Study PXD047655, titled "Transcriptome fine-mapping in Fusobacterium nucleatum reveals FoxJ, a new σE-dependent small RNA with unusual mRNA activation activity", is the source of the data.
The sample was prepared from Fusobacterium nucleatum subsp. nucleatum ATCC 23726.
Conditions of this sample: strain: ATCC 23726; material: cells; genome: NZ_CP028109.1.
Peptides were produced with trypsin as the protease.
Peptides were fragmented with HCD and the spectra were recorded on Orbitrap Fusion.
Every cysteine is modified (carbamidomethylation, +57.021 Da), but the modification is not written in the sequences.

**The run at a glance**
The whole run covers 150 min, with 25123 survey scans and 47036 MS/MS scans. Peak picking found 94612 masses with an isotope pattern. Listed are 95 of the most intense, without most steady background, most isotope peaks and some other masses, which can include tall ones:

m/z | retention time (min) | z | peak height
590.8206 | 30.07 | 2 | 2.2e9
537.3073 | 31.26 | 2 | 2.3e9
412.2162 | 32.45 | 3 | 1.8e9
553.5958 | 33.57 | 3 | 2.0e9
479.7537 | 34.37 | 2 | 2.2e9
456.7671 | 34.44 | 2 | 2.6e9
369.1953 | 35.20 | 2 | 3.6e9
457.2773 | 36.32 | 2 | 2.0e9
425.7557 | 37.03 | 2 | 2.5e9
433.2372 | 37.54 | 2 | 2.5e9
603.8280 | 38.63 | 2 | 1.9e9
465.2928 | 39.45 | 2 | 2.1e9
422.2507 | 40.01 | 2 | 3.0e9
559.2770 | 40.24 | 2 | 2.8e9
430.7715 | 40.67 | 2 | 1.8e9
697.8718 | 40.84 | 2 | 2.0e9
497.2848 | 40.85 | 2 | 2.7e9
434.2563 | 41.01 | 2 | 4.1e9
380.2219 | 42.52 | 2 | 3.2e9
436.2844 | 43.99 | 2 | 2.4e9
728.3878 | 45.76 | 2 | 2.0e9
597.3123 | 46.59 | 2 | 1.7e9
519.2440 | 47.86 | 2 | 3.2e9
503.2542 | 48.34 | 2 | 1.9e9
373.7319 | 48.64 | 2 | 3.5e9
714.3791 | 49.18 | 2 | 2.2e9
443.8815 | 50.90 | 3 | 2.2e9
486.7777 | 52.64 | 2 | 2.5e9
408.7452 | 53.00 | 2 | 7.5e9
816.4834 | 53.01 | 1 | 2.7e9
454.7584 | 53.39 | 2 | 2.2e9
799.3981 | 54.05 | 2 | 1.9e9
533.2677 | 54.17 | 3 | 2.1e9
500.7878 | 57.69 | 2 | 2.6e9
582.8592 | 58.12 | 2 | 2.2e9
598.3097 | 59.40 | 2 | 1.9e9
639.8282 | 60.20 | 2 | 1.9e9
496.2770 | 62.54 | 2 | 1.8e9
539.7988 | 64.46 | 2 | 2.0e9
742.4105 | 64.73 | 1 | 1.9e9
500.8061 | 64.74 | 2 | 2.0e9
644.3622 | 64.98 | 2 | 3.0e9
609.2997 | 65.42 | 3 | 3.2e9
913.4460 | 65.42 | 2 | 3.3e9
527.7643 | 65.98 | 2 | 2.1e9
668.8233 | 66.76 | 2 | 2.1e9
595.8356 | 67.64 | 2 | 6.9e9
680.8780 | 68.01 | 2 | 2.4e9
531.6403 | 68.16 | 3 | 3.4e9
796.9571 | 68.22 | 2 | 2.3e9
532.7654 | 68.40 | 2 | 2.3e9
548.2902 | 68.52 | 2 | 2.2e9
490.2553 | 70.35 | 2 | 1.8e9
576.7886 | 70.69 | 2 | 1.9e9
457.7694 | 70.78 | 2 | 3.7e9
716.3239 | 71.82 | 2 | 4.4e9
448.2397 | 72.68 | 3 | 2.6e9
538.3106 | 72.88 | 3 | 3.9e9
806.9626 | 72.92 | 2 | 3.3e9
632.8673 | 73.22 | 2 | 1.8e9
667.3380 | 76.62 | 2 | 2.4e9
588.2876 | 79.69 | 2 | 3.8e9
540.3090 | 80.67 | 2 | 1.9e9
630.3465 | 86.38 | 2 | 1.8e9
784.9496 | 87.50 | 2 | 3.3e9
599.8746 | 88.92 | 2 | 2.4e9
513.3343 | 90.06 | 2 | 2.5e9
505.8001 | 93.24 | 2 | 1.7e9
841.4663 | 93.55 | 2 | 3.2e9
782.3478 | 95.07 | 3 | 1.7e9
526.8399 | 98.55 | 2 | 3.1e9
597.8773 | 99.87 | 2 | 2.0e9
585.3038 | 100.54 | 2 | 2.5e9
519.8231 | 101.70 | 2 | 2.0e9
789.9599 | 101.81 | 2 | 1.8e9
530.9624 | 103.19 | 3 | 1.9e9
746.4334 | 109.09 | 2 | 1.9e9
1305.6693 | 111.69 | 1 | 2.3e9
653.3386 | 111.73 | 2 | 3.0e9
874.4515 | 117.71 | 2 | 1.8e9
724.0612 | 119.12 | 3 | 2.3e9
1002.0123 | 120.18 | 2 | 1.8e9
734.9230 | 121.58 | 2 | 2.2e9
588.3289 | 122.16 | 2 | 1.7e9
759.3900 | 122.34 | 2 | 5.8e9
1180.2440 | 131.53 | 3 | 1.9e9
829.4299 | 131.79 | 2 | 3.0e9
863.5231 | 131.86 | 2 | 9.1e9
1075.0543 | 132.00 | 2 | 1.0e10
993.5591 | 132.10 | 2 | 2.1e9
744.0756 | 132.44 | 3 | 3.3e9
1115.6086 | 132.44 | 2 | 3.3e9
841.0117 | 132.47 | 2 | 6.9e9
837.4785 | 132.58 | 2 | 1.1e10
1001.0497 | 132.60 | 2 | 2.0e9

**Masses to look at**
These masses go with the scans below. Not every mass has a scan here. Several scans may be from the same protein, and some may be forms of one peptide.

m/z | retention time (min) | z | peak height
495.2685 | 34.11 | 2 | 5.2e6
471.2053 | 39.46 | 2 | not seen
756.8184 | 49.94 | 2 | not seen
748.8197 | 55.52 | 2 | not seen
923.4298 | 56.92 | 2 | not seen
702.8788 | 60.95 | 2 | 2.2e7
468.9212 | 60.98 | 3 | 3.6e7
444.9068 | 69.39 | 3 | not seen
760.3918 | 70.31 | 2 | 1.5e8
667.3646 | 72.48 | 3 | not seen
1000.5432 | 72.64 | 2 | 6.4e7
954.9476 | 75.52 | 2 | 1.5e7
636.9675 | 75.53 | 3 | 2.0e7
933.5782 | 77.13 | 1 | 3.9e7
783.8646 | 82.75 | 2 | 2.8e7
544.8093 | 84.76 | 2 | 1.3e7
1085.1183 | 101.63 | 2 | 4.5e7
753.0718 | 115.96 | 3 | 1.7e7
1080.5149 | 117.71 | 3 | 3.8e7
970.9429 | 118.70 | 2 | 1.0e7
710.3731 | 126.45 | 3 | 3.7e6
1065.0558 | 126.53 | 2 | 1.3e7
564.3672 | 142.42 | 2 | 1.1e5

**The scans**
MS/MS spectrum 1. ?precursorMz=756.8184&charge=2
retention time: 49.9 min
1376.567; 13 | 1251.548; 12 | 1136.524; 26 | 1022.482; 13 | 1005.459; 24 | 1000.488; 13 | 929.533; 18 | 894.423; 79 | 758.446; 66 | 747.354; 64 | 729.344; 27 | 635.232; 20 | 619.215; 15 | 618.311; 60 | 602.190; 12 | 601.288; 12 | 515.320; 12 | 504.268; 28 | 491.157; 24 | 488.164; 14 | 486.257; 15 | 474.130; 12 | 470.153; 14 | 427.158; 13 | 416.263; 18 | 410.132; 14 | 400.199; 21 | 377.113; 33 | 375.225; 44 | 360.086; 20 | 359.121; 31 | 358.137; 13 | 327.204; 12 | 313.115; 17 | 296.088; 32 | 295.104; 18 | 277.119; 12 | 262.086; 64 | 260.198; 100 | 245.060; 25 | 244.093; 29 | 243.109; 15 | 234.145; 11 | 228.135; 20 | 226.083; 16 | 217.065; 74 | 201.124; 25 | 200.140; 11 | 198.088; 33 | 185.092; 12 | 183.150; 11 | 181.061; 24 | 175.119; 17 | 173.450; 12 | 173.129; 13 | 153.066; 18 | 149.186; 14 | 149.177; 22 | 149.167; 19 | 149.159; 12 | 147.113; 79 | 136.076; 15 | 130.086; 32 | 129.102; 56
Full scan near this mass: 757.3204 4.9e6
Fragment assignments:
129.10,y1-H2O
130.09,y1-NH3
147.11,y1
198.09,b2-CH4SO
226.08,internal-EN-H2O
243.11,internal-NQ
244.09,internal-EN
245.06,b2-NH3
260.20,y2
262.09,b2
277.12,internal-FE
313.12,b3-CH4SO
358.14,internal-DNQ
359.12,internal-NED
360.09,b3-NH3
375.23,y3
377.11,b3
427.16,b4-CH4SO
474.13,b4-NH3
486.26,y4-H2O
488.16,internal-ENED
491.16,b4
504.27,y4
601.29,y5-NH3
602.19,b5-NH3
618.31,y5
619.22,b5
729.34,y6-H2O
747.35,y6
894.42,y7
1005.46,y8-NH3
1022.48,y8
1136.52,y9
1251.55,y10
Proposed peptides:
#1 M(ox)NDNQFENEDLK [99%]

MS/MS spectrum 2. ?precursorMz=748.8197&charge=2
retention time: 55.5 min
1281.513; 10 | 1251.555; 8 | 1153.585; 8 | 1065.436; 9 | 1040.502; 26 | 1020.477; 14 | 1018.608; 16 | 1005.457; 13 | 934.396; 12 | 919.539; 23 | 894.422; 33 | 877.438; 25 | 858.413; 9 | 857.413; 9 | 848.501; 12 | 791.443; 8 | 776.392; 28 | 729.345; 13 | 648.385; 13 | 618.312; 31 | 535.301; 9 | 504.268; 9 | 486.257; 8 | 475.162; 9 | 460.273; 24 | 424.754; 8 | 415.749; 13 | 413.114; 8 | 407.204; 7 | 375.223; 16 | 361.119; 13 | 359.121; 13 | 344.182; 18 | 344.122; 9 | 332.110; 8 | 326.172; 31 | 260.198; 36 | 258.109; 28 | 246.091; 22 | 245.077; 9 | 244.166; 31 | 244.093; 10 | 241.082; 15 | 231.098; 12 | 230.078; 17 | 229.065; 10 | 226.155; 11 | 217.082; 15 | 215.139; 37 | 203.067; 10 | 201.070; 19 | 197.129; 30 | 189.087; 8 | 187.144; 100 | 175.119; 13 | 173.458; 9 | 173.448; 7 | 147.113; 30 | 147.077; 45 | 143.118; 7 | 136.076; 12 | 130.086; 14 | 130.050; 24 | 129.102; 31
Against scan 1, this peptide measures about 16.00 Da lighter. The peaks in common include scan 1's y1, y2, y3, y4, y5, y7 and y10. Moved by the same mass: scan 1's b2 to 246.09, b3 to 361.12, b4 to 475.16.
Fragment assignments:
129.10,y1-H2O
130.09,y1-NH3
147.11,y1
229.07,b2-NH3
246.09,b2
260.20,y2
344.12,internal-NDN
359.12,internal-NED
361.12,b3
375.22,y3
475.16,b4
486.26,y4-H2O
504.27,y4
618.31,y5
729.35,y6-H2O
894.42,y7
1005.46,y8-NH3
1251.56,y10
Proposed peptides:
#1 MNDNQFENEDLK [99%]

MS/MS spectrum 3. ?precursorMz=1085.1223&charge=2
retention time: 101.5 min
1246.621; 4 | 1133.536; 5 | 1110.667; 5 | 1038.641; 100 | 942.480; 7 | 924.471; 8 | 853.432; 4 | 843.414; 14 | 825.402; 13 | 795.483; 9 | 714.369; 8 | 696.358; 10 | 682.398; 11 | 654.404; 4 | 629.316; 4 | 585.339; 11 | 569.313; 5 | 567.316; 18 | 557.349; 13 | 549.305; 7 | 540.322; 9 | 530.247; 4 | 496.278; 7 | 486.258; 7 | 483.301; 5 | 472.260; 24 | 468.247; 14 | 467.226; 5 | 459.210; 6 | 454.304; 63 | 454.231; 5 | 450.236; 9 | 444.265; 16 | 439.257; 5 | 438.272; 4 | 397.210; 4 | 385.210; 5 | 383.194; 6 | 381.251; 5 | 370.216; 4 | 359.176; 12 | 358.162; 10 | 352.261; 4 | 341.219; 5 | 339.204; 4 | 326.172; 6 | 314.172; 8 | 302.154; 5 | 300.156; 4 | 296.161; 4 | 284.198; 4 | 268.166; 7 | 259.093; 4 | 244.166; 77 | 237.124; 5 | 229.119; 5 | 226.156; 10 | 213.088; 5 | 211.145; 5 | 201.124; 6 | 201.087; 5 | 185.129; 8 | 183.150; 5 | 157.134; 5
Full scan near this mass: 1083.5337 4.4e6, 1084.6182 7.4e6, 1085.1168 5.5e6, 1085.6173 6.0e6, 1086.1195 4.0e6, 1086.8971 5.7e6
Fragment assignments: -
Proposed peptides: unidentified

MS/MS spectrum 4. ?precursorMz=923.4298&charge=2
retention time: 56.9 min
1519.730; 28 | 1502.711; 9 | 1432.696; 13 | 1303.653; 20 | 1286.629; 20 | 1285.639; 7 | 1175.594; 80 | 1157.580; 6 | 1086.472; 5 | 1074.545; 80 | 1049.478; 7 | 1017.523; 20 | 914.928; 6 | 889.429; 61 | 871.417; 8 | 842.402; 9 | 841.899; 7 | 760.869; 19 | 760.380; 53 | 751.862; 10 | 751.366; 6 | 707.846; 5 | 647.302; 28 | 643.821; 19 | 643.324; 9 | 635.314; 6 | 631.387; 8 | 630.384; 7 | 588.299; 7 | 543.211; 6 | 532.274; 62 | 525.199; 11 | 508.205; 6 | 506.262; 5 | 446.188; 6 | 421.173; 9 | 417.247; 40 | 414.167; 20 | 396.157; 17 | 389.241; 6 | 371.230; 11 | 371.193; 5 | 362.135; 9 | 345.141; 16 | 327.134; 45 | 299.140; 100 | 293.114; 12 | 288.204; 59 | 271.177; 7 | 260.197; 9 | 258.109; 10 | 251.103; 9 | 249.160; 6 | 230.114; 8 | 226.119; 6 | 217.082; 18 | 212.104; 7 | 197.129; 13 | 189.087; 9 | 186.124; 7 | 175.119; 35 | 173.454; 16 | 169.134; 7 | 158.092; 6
Fragment assignments:
158.09,y1-NH3
175.12,y1
186.12,internal-GK
189.09,internal-SE-CO
212.10,internal-QT-H2O
217.08,internal-SE
230.11,internal-QT
251.10,internal-YS
258.11,internal-EQ
271.18,y2-NH3
288.20,y2
299.14,a2
327.13,b2
345.14,internal-SEQ
371.23,internal-KEI
396.16,b3-H2O
414.17,b3
417.25,y3
446.19,internal-SEQT
508.21,internal-YSEQ
525.20,b4-H2O
532.27,y4
543.21,b4
588.30,y10^2
643.32,y11-H2O^2
643.82,y11-NH3^2
647.30,y5
707.85,y12-H2O^2
751.37,y13-H2O^2
751.86,y13-H2O^2 M+1
760.38,y6
841.90,y14^2
842.40,y14^2 M+1
871.42,y7-H2O
889.43,y7
1017.52,y8
1074.55,y9
1086.47,b9
1157.58,y10-H2O
1175.59,y10
1285.64,y11-H2O
1286.63,y11-NH3
1303.65,y11
1432.70,y12
1502.71,y13-NH3
1519.73,y13
Proposed peptides:
#1 YYSEQTGKEIDDEIR [99%]

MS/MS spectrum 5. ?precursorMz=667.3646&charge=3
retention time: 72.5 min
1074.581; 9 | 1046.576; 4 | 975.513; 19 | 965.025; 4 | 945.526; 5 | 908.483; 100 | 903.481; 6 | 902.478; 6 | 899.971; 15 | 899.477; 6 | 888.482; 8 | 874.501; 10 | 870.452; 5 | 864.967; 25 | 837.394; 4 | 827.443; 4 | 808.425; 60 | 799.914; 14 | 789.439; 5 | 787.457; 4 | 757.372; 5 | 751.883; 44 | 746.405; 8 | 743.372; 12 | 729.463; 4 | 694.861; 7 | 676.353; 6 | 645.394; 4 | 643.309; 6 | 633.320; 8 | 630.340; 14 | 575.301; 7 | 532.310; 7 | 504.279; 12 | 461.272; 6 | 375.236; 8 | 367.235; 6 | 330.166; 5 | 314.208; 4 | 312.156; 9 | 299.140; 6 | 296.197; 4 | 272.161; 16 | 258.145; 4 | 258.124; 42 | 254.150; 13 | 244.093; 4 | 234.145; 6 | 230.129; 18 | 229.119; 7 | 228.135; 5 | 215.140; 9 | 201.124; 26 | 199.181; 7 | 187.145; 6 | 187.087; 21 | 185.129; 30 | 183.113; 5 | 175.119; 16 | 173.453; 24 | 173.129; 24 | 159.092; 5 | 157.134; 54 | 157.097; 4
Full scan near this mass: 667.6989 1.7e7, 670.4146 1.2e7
Fragment assignments:
157.13,a2
173.13,internal-LS-CO
175.12,y1
183.11,internal-LS-H2O
185.13,b2
201.12,internal-LS
228.14,internal-LN
229.12,internal-EV
244.09,internal-NE
254.15,b3-H2O
272.16,b3
296.20,internal-LSI-H2O
312.16,internal-EVT-H2O
314.21,internal-LSI
330.17,internal-EVT
367.24,b4-H2O
375.24,y3
504.28,y4
630.34,y10^2
633.32,y5
694.86,y11^2
743.37,y12-NH3^2
746.41,y6
751.88,y12^2
799.91,y13-NH3^2
808.43,y13^2
864.97,y14^2
874.50,y7
899.48,y15-H2O^2
899.97,y15-NH3^2
908.48,y15^2
965.03,y16^2
Proposed peptides:
#1 ALSILNENRDKLEEVTR [99%]

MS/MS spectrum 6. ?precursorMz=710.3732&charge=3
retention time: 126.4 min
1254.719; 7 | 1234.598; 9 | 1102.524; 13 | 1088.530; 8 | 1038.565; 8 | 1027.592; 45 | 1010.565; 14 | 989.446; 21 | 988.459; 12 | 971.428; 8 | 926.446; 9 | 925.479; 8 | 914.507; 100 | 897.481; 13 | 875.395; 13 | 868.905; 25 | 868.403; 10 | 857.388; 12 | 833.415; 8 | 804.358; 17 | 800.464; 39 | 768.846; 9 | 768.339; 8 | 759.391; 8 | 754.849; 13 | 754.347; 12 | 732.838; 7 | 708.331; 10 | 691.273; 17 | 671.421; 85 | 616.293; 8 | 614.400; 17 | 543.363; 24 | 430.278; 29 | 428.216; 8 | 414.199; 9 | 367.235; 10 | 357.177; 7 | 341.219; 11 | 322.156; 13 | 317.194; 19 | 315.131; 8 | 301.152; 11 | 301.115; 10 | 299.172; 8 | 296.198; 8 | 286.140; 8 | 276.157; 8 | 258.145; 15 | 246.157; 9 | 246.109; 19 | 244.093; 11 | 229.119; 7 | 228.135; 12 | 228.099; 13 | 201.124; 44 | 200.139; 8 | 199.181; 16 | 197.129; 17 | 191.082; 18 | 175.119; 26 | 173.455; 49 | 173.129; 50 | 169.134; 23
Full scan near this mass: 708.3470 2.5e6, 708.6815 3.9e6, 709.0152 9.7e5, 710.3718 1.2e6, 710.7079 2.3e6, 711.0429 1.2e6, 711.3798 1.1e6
Fragment assignments:
175.12,y1
200.14,internal-NI-CO
201.12,internal-DL-CO
228.10,b3-H2O
228.14,internal-NI
229.12,internal-DL
244.09,internal-NE
246.11,b3
246.16,y2
299.17,internal-LAN
301.12,internal-NEG
315.13,internal-AGAD
317.19,y3
341.22,internal-NIL
357.18,internal-LNE
414.20,internal-DLAN
430.28,y4
543.36,y5
614.40,y6
671.42,y7
691.27,b8
800.46,y8
804.36,b9
857.39,b10-H2O
875.40,b10
897.48,y9-NH3
914.51,y9
971.43,b11-H2O
989.45,b11
1010.57,y10-NH3
1027.59,y10
1102.52,b12
1254.72,y12
Proposed peptides:
#1 TSGMAGADLANILNEGAILAAR [99%]

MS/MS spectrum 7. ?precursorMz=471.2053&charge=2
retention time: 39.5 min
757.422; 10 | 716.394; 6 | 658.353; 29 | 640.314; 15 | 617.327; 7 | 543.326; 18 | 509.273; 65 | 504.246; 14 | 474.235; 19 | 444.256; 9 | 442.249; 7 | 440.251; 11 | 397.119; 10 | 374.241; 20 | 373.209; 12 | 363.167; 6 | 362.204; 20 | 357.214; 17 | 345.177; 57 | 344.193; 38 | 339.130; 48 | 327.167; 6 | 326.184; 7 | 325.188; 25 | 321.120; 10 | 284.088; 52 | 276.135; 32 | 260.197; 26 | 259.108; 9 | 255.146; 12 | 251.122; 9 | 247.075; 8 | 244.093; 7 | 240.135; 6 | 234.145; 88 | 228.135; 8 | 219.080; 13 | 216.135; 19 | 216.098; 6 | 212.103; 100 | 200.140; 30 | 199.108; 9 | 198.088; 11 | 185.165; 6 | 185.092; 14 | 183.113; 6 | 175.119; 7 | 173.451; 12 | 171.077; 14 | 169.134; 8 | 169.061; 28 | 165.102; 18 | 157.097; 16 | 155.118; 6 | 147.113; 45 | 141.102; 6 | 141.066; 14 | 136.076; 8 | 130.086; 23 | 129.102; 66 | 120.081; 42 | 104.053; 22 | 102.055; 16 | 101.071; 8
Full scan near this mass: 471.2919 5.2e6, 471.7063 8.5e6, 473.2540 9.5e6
Fragment assignments:
101.07,Q immonium
102.06,a1
104.05,M immonium
120.08,F immonium
129.10,y1-H2O
130.09,y1-NH3
147.11,y1
169.06,b2-H2O
198.09,internal-QS-H2O
216.10,internal-QS
216.14,y2-H2O
219.08,internal-DM-CO
234.15,y2
247.08,internal-DM
276.14,internal-FQ
284.09,b3-H2O
344.19,y3-H2O
345.18,y3-NH3
362.20,y3
363.17,internal-FQS
509.27,y4
640.31,y5
Proposed peptides:
#1 EGDMFQSK [99%]

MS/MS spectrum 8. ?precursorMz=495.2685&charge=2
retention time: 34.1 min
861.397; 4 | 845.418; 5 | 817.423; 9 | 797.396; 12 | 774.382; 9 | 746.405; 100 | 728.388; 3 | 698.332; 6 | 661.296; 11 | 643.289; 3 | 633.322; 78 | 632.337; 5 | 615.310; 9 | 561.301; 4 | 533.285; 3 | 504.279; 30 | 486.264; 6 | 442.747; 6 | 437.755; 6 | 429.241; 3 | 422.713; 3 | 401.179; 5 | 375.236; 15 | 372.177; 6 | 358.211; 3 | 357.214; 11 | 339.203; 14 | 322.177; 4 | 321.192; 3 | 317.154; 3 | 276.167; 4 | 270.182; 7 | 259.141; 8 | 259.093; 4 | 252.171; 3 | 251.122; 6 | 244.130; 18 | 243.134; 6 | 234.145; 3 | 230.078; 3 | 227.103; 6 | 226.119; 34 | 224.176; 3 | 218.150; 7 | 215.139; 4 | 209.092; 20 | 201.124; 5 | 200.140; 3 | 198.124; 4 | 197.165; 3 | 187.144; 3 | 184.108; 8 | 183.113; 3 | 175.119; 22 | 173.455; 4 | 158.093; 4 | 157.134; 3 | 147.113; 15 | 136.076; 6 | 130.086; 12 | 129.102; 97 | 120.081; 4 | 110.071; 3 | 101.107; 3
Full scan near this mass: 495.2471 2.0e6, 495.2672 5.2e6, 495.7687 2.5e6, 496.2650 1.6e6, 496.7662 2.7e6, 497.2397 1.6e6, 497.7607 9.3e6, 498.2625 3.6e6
Compared with scan 5, the neutral mass is about 1010.55 Da lighter. Shared peaks include that scan's y1, y3, y4, y5 and y6.
Fragment assignments:
101.11,K immonium
158.09,y1-NH3
175.12,y1
183.11,internal-VT-H2O
201.12,internal-VT
215.14,internal-LE-CO
226.12,b2-H2O
227.10,b2-NH3
243.13,internal-LE
244.13,b2
259.09,internal-EE
259.14,y2-NH3
276.17,y2
339.20,b3-H2O
357.21,b3
358.21,y3-NH3
372.18,internal-LEE
375.24,y3
429.24,y7-NH3^2
437.76,y7^2
504.28,y4
633.32,y5
746.41,y6
Proposed peptides:
#1 DKLEEVTR [99%]
Probably mixed in: EDRPYLAK [z=2] - y1 147.11, y2 218.15, b3 401.18, b5 661.30, b6 774.38, b7 845.42

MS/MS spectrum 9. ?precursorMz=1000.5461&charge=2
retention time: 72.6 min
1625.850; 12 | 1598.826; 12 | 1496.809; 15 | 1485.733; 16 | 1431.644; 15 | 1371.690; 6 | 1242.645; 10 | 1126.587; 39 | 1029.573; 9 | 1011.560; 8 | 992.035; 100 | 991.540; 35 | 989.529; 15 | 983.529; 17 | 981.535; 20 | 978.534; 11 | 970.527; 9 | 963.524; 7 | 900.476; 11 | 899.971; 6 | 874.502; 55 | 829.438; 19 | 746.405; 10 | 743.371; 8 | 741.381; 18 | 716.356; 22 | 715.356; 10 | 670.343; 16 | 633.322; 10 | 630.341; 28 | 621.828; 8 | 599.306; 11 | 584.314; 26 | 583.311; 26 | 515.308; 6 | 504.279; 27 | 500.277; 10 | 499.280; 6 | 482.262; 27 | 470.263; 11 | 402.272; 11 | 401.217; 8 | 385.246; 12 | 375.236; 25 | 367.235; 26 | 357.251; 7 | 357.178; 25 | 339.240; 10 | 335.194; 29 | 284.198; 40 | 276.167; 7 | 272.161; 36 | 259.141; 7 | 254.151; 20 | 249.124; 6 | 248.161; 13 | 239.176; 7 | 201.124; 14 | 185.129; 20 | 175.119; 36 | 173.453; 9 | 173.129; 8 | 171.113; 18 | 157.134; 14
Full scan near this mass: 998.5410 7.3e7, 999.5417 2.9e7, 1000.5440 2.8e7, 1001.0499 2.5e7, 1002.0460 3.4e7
The same neutral mass as scan 5, in a different charge state and at about the same time. Shared peaks include scan 5's b3, y1, y3, y4, y5, y6, y7 and y10^2.
Fragment assignments:
157.13,a2
173.13,internal-LS-CO
175.12,y1
185.13,b2
201.12,internal-LS
254.15,b3-H2O
259.14,y2-NH3
272.16,b3
276.17,y2
357.18,internal-LNE
357.25,a4
367.24,b4-H2O
375.24,y3
385.25,b4
470.26,internal-ILNE
504.28,y4
621.83,y10-NH3^2
630.34,y10^2
633.32,y5
743.37,y12-NH3^2
746.41,y6
874.50,y7
899.97,y15-NH3^2
900.48,y15-NH3^2 M+1
989.53,y8
991.54,prec-H2O^2
992.04,prec-NH3^2
1011.56,b9
1126.59,b10
1242.65,y10-NH3
1371.69,y11-NH3
1485.73,y12-NH3
1496.81,b13
1598.83,y13-NH3
1625.85,b14
Proposed peptides:
#1 ALSILNENRDKLEEVTR [99%]

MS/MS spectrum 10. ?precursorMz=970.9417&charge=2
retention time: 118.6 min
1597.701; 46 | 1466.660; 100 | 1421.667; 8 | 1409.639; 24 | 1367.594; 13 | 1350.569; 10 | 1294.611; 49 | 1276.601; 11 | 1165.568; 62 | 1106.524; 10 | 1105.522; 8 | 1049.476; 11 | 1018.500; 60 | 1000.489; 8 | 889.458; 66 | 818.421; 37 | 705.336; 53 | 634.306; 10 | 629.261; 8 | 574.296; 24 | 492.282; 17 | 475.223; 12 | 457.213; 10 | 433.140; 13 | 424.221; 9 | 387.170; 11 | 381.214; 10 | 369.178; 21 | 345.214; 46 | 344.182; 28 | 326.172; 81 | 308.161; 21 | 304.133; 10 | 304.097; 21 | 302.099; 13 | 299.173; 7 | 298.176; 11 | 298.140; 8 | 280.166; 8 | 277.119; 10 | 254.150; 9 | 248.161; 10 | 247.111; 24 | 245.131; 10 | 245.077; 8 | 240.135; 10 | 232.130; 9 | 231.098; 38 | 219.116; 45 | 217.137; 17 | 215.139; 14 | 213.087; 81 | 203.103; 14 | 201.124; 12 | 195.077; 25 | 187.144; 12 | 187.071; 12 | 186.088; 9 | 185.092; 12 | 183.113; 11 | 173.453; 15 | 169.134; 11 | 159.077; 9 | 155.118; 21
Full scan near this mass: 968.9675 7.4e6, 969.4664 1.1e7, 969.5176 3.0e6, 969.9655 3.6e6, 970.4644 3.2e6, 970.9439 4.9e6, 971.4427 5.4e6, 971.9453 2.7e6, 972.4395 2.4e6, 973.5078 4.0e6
Fragment assignments:
159.08,internal-GE-CO
187.07,internal-GE
187.14,internal-TI-CO
203.10,a2
213.09,b2-H2O
215.14,internal-TI
217.14,internal-IM-CO
231.10,b2
232.13,y2
245.08,internal-DE
245.13,internal-IM
277.12,internal-EF
302.10,internal-GDE
304.10,internal-MGD
326.17,b3-H2O
344.18,b3
433.14,internal-MGDE
457.21,b4-H2O
475.22,b4
574.30,y5
629.26,b6-H2O
705.34,y6
818.42,y7
889.46,y8
1000.49,y9-H2O
1018.50,y9
1165.57,y10
1276.60,y11-H2O
1294.61,y11
1367.59,b12
1409.64,y12
1466.66,y13
1597.70,y14
Proposed peptides:
#1 ETIMGDEFEAIMRGENV [99%]

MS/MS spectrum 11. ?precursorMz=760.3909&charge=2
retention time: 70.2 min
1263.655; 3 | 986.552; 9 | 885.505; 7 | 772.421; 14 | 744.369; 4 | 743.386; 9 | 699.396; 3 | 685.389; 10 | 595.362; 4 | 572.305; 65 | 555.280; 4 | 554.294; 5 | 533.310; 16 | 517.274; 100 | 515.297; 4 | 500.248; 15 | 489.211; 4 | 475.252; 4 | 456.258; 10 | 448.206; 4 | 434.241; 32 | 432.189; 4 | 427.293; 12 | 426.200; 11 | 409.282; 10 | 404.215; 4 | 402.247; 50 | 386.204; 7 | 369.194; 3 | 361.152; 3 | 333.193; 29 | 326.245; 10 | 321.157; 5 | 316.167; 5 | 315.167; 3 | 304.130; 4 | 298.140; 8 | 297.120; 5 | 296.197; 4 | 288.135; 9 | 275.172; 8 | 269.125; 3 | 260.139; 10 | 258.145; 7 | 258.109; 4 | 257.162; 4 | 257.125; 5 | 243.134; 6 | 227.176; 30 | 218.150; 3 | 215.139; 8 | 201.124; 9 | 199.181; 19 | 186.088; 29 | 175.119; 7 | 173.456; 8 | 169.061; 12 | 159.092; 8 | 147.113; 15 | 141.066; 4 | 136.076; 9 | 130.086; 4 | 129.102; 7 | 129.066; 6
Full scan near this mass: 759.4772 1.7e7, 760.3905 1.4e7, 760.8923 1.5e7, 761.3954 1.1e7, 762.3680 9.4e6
Fragment assignments:
129.10,y1-H2O
130.09,y1-NH3
136.08,Y immonium
147.11,y1
169.06,b2-NH3
186.09,b2
257.13,b3
257.16,y2-H2O
258.15,y2-NH3
275.17,y2
297.12,b4-NH3
298.14,internal-PAE
386.20,y3-H2O
404.22,y3
426.20,internal-PAEQ
475.25,y4
554.29,y5-H2O
555.28,y5-NH3
572.31,y5
685.39,y6
772.42,y7
885.51,y8
986.55,y9
1263.66,y12
Proposed peptides:
#1 GQAGGYTLSLPAEQK [99%]

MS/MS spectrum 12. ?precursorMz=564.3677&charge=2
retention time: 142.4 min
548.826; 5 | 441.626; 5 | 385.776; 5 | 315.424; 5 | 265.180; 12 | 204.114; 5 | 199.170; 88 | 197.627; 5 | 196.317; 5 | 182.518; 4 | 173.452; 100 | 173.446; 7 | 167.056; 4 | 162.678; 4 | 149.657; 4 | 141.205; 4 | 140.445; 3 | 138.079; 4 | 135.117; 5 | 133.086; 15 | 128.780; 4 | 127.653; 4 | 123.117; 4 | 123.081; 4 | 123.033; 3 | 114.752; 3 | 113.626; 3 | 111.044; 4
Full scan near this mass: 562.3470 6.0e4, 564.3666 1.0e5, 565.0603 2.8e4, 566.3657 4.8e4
Fragment assignments: -
Proposed peptides: not identified

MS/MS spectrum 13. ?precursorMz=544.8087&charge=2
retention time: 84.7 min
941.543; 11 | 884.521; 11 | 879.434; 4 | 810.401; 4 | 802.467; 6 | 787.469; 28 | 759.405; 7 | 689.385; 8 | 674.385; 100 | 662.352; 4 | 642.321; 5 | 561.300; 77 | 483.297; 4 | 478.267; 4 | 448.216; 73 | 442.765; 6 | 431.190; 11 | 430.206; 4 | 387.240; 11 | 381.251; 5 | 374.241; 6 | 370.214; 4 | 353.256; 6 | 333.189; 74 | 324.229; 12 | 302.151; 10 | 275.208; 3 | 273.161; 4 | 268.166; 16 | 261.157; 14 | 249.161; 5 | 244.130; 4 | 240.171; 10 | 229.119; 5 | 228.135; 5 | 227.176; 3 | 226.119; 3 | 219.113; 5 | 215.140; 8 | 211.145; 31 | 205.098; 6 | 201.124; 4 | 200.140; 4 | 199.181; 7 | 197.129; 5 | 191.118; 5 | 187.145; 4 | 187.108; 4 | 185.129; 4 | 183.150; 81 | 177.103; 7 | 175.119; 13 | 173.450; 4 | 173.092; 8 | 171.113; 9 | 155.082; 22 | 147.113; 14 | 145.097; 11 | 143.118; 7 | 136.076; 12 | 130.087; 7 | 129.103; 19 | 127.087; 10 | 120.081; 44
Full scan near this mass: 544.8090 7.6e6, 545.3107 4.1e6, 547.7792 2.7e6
Fragment assignments:
120.08,F immonium
127.09,internal-GP-CO
155.08,internal-GP
175.12,y1
177.10,a2
183.15,internal-PI-CO
199.18,internal-IL-CO
201.12,internal-LD-CO
205.10,b2
211.15,internal-PI
227.18,internal-IL
229.12,internal-LD
268.17,internal-GPI
302.15,b3
324.23,internal-PIL
333.19,y3
381.25,internal-GPIL
430.21,y4-H2O
431.19,y4-NH3
442.77,y8^2
448.22,y4
561.30,y5
674.39,y6
787.47,y7
884.52,y8
941.54,y9
Proposed peptides:
#1 FGPILLDGTR [99%]

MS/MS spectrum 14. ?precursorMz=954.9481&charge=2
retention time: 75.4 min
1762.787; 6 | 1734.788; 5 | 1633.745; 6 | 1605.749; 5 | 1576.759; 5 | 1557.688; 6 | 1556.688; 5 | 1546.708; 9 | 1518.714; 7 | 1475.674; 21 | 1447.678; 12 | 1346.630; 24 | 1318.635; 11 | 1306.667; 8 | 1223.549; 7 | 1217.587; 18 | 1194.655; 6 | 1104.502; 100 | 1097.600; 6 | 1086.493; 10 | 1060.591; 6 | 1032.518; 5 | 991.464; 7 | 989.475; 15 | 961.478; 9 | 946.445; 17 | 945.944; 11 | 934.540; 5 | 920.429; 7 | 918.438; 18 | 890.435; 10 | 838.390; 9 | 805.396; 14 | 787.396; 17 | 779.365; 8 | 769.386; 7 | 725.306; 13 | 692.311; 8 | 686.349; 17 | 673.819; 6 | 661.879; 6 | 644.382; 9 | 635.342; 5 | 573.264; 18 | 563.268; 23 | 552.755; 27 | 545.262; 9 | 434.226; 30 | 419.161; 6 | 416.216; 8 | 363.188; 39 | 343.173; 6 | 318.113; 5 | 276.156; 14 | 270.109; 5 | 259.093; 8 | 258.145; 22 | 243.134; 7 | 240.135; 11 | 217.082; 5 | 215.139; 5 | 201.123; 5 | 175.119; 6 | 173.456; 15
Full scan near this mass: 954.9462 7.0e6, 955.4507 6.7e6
Fragment assignments:
215.14,internal-IT
217.08,internal-SE
243.13,internal-EI
258.15,y2-H2O
259.09,internal-EE
276.16,y2
318.11,internal-MAD
343.17,b3
363.19,y3
416.22,y4-H2O
419.16,internal-TMAD
434.23,y4
545.26,y5-H2O
552.76,b10^2
563.27,y5
573.26,b5
673.82,b12^2
686.35,b6
692.31,y6
769.39,b7-H2O
787.40,b7
805.40,y7
890.44,y16^2
918.44,b8
920.43,y8
945.94,prec-H2O^2
946.45,prec-H2O^2 M+1
961.48,a9
989.48,b9
991.46,y9
1086.49,b10-H2O
1104.50,b10
1217.59,b11
1223.55,y11
1318.64,y12-H2O
1346.63,b12
1447.68,y13-H2O
1475.67,b13
1518.71,a14
1546.71,b14
1605.75,a15
1633.75,b15
1734.79,a16
1762.79,b16
Proposed peptides:
#1 EGRTEITMADLEEASEK [99%]

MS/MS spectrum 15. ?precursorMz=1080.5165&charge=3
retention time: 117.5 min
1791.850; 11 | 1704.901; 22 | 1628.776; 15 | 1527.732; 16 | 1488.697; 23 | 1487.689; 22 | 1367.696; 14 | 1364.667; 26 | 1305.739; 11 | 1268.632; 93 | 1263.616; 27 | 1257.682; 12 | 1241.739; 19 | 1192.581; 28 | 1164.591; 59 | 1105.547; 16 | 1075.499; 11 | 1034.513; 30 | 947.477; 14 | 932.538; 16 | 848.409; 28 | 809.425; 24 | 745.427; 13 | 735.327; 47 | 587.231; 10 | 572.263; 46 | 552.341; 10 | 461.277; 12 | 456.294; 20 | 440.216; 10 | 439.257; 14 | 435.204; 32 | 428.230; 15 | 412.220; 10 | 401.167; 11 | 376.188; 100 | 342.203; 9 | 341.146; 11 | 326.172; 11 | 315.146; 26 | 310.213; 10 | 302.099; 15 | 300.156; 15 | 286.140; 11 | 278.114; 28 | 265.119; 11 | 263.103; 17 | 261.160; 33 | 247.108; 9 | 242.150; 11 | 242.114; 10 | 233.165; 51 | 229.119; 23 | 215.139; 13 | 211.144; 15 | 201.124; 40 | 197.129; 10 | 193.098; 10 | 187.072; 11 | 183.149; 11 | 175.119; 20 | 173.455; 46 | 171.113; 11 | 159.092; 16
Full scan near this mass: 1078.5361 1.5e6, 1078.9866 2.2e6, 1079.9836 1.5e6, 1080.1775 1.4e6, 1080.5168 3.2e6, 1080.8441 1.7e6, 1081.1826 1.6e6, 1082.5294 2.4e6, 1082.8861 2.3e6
Fragment assignments: -
Proposed peptides: none found
Seems to contain ions of: LFDIGEGDEVITSAYTYTASASVIYHCGAK [z=3] - b2 261.16, b3 376.19, y4 435.20, y5 572.26, y6 735.33, y7 848.41, y8 947.48, y9 1034.51, b10 1075.50, y10 1105.55, y11 1192.58, y12 1263.62, y13 1364.67, y14 1527.73, y15 1628.78

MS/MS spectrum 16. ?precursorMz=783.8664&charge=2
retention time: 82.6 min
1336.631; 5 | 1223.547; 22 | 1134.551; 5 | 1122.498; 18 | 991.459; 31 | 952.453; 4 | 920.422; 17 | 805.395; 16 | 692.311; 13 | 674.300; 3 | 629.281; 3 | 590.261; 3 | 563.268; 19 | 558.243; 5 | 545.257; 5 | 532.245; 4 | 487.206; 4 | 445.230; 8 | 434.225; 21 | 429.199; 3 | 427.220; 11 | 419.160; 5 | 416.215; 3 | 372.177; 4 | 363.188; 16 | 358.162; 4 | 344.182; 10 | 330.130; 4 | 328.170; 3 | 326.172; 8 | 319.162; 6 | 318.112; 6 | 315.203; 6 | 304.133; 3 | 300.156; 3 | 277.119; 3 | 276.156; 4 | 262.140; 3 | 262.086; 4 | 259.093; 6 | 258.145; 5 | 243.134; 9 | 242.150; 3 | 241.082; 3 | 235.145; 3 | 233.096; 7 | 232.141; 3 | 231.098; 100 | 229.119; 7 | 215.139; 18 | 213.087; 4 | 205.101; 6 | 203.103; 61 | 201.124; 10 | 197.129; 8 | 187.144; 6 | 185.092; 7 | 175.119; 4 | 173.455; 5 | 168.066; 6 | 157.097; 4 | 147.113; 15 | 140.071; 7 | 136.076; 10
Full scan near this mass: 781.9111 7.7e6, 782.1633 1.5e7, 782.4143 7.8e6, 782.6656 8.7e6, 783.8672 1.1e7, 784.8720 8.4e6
Compared with scan 14, the neutral mass is about 342.16 Da lighter. Recurring here: scan 14's y3, y4, y5, y6, y7, y8, y9 and y11. Moved by the same mass: that scan's b5 to 231.10 (b2 here), b6 to 344.18 (b3 here), b7 to 445.23 (b4 here).
Fragment assignments:
147.11,y1
187.14,internal-IT-CO
197.13,internal-IT-H2O
201.12,internal-DL-CO
203.10,a2
205.10,internal-TM-CO
213.09,b2-H2O
215.14,internal-IT
229.12,internal-DL
231.10,b2
233.10,internal-TM
241.08,internal-EE-H2O
243.13,internal-EI
258.15,y2-H2O
259.09,internal-EE
276.16,y2
300.16,internal-ADL
304.13,internal-TMA
318.11,internal-MAD
326.17,b3-H2O
330.13,internal-EEA
344.18,b3
358.16,internal-DLE
363.19,y3
372.18,internal-LEE
416.22,y4-H2O
419.16,internal-TMAD
427.22,b4-H2O
429.20,internal-ADLE
434.23,y4
445.23,b4
487.21,internal-DLEE
545.26,y5-H2O
563.27,y5
674.30,y6-H2O
692.31,y6
805.40,y7
920.42,y8
991.46,y9
1122.50,y10
1223.55,y11
1336.63,y12
Proposed peptides:
#1 TEITMADLEEASEK [99%]

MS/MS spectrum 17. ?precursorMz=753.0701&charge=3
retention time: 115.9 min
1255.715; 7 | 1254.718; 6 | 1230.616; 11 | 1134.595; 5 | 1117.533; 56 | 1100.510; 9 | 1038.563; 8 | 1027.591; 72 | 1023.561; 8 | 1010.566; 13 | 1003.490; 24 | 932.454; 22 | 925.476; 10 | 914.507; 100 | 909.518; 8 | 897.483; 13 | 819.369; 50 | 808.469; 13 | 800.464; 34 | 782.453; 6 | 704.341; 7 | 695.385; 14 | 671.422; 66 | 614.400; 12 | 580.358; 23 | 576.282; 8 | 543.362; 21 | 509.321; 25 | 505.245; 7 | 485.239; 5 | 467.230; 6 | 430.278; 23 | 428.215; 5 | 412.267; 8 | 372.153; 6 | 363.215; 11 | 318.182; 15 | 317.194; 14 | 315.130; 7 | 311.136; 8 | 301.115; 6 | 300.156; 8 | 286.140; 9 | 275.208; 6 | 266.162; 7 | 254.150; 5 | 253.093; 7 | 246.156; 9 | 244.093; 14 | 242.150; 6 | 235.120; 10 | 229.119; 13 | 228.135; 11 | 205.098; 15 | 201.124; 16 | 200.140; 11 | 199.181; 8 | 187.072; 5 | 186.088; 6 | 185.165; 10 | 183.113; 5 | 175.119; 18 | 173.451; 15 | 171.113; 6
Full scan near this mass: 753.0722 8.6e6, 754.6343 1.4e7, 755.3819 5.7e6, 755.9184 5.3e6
Relative to scan 6, the neutral mass is about 128.09 Da heavier. Shared peaks include that scan's y4, y5, y6, y7, y8, y9, y10 and y12. Shifted by that mass: that scan's b8 to 819.37 (b9 here), b9 to 932.45 (b10 here), b10 to 1003.49 (b11 here), b11 to 1117.53 (b12 here), b12 to 1230.62 (b13 here).
Fragment assignments:
175.12,y1
186.09,internal-AN
187.07,internal-AD
200.14,internal-NI-CO
201.12,internal-DL-CO
228.14,internal-NI
229.12,internal-DL
242.15,internal-GAI
244.09,internal-NE
246.16,y2
300.16,b3-NH3
301.12,internal-NEG
315.13,internal-AGAD
317.19,y3
372.15,internal-NEGA
412.27,y4-H2O
430.28,y4
505.25,b5
543.36,y5
576.28,b6
614.40,y6
671.42,y7
704.34,b8
782.45,y8-H2O
800.46,y8
819.37,b9
897.48,y9-NH3
914.51,y9
932.45,b10
1003.49,b11
1010.57,y10-NH3
1027.59,y10
1100.51,b12-NH3
1117.53,b12
1230.62,b13
1254.72,y12
1255.72,y12 M+1
Proposed peptides:
#1 KTSGMAGADLANILNEGAILAAR [85%]
#2 KTAGM(ox)AGADLANILNEGAILAAR [15%]
More than one sequence is compatible with the scan.

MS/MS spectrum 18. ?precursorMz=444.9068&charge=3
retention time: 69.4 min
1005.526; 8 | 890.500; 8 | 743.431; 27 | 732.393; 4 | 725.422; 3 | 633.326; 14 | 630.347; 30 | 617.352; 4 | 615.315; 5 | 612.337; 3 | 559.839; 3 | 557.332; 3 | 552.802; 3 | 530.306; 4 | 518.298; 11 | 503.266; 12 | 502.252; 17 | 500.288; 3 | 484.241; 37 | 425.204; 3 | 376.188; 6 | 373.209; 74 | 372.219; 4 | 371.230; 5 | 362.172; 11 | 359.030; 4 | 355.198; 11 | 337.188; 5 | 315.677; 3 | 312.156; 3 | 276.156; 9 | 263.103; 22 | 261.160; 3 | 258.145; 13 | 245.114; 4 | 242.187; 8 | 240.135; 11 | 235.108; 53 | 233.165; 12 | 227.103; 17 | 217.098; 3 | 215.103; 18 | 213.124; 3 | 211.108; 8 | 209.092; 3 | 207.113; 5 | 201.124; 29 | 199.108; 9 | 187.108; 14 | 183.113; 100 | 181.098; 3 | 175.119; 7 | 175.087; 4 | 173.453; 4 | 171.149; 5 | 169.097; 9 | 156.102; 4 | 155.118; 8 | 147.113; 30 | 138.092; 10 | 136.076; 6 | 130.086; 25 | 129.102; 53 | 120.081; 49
Fragment assignments:
120.08,F immonium
129.10,y1-H2O
130.09,y1-NH3
147.11,y1
187.11,y3^2
199.11,internal-EP-CO
201.12,a2
209.09,internal-EP-H2O
211.11,b2-H2O
215.10,internal-VD
227.10,internal-EP
233.17,internal-FL-CO
235.11,internal-DF-CO
242.19,internal-LK
258.15,y2-H2O
261.16,internal-FL
263.10,internal-DF
276.16,y2
315.68,y5^2
355.20,y3-H2O
362.17,internal-VDF
371.23,internal-LKE
372.22,y6^2
373.21,y3
376.19,internal-DFL
425.20,b4-H2O
484.24,y4-H2O
502.25,y4
503.27,y8^2
518.30,internal-FLKE
552.80,y9^2
612.34,y5-H2O
630.35,y5
725.42,y6-H2O
743.43,y6
890.50,y7
1005.53,y8
Proposed peptides:
#1 EVVDFLKEPEK [99%]

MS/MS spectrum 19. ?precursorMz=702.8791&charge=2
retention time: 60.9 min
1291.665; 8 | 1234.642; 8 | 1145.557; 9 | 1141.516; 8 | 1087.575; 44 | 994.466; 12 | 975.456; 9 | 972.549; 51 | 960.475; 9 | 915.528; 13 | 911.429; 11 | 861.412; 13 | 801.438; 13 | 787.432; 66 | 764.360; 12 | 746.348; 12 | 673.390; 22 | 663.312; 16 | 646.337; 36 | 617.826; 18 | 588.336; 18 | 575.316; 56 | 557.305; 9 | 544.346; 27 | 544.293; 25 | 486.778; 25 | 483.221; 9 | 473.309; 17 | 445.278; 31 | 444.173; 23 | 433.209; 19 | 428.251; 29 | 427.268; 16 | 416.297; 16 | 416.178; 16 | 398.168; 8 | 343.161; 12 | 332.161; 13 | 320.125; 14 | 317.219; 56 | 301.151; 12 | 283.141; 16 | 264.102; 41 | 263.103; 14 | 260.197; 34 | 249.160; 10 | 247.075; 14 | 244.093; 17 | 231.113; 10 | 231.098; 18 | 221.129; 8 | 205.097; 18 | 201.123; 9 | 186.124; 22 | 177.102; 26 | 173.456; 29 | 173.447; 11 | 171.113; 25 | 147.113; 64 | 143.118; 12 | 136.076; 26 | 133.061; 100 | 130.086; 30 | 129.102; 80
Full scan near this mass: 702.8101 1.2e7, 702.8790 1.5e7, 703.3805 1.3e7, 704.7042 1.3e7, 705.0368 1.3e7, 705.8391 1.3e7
Fragment assignments:
129.10,y1-H2O
130.09,y1-NH3
143.12,a2
147.11,y1
171.11,b2
177.10,internal-GF-CO
186.12,internal-GK
205.10,internal-GF
244.09,internal-NE
260.20,y2
263.10,internal-FD
301.15,b6-NH3^2
317.22,y3
320.13,internal-GFD
343.16,internal-NEV
427.27,y4-H2O
428.25,y4-NH3
433.21,b4
445.28,y4
486.78,y9^2
544.29,y10^2
544.35,y5
617.83,y11^2
646.34,y12^2
673.39,y6
787.43,y7
861.41,b8
915.53,y8
960.48,b9
972.55,y9
1087.58,y10
1145.56,b11
1234.64,y11
1291.67,y12
Proposed peptides:
#1 LGFDGKNEVQGLK [99%]
Probably mixed in: KNEQYTFTEMN [z=2] - y1 133.06, y2 264.10, b5 663.31, b6 764.36, b7 911.43, b9 1141.52

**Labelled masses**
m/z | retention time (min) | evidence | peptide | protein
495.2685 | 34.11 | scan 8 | DKLEEVTR | hflB
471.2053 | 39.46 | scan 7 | EGDMFQSK | hflB
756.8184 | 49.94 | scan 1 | M(ox)NDNQFENEDLK | hflB
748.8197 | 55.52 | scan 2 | MNDNQFENEDLK | hflB
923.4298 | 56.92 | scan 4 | YYSEQTGKEIDDEIR | hflB
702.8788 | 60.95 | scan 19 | LGFDGKNEVQGLK | hflB
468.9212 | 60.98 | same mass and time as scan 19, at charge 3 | LGFDGKNEVQGLK | hflB
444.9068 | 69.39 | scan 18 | EVVDFLKEPEK | hflB
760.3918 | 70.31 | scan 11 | GQAGGYTLSLPAEQK | hflB
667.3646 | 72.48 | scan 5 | ALSILNENRDKLEEVTR | hflB
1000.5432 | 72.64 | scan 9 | ALSILNENRDKLEEVTR | hflB
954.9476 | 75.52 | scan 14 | EGRTEITMADLEEASEK | hflB
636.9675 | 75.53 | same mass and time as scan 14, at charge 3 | EGRTEITMADLEEASEK | hflB
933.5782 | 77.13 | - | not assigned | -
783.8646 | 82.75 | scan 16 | TEITMADLEEASEK | hflB
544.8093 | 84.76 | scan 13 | FGPILLDGTR | hflB
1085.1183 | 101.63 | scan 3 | not assigned | -
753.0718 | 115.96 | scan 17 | KTSGMAGADLANILNEGAILAAR | hflB
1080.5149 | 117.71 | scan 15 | not assigned | -
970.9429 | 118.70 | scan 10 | ETIMGDEFEAIMRGENV | hflB
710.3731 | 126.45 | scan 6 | TSGMAGADLANILNEGAILAAR | hflB
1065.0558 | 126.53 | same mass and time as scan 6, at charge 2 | TSGMAGADLANILNEGAILAAR | hflB
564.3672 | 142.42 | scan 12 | not assigned | -

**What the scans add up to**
- Scans 1, 2, 4, 5, 6, 7, 8, 9, 10, 11, 13, 14, 16, 17, 18 and 19: 14 peptides of ATP-dependent zinc metalloprotease FtsH (hflB, D5RDE4). These scans cover residues 1-12, 169-181, 286-296, 472-511, 560-574, 633-665, 675-691 and 697-713 of its 713 residues.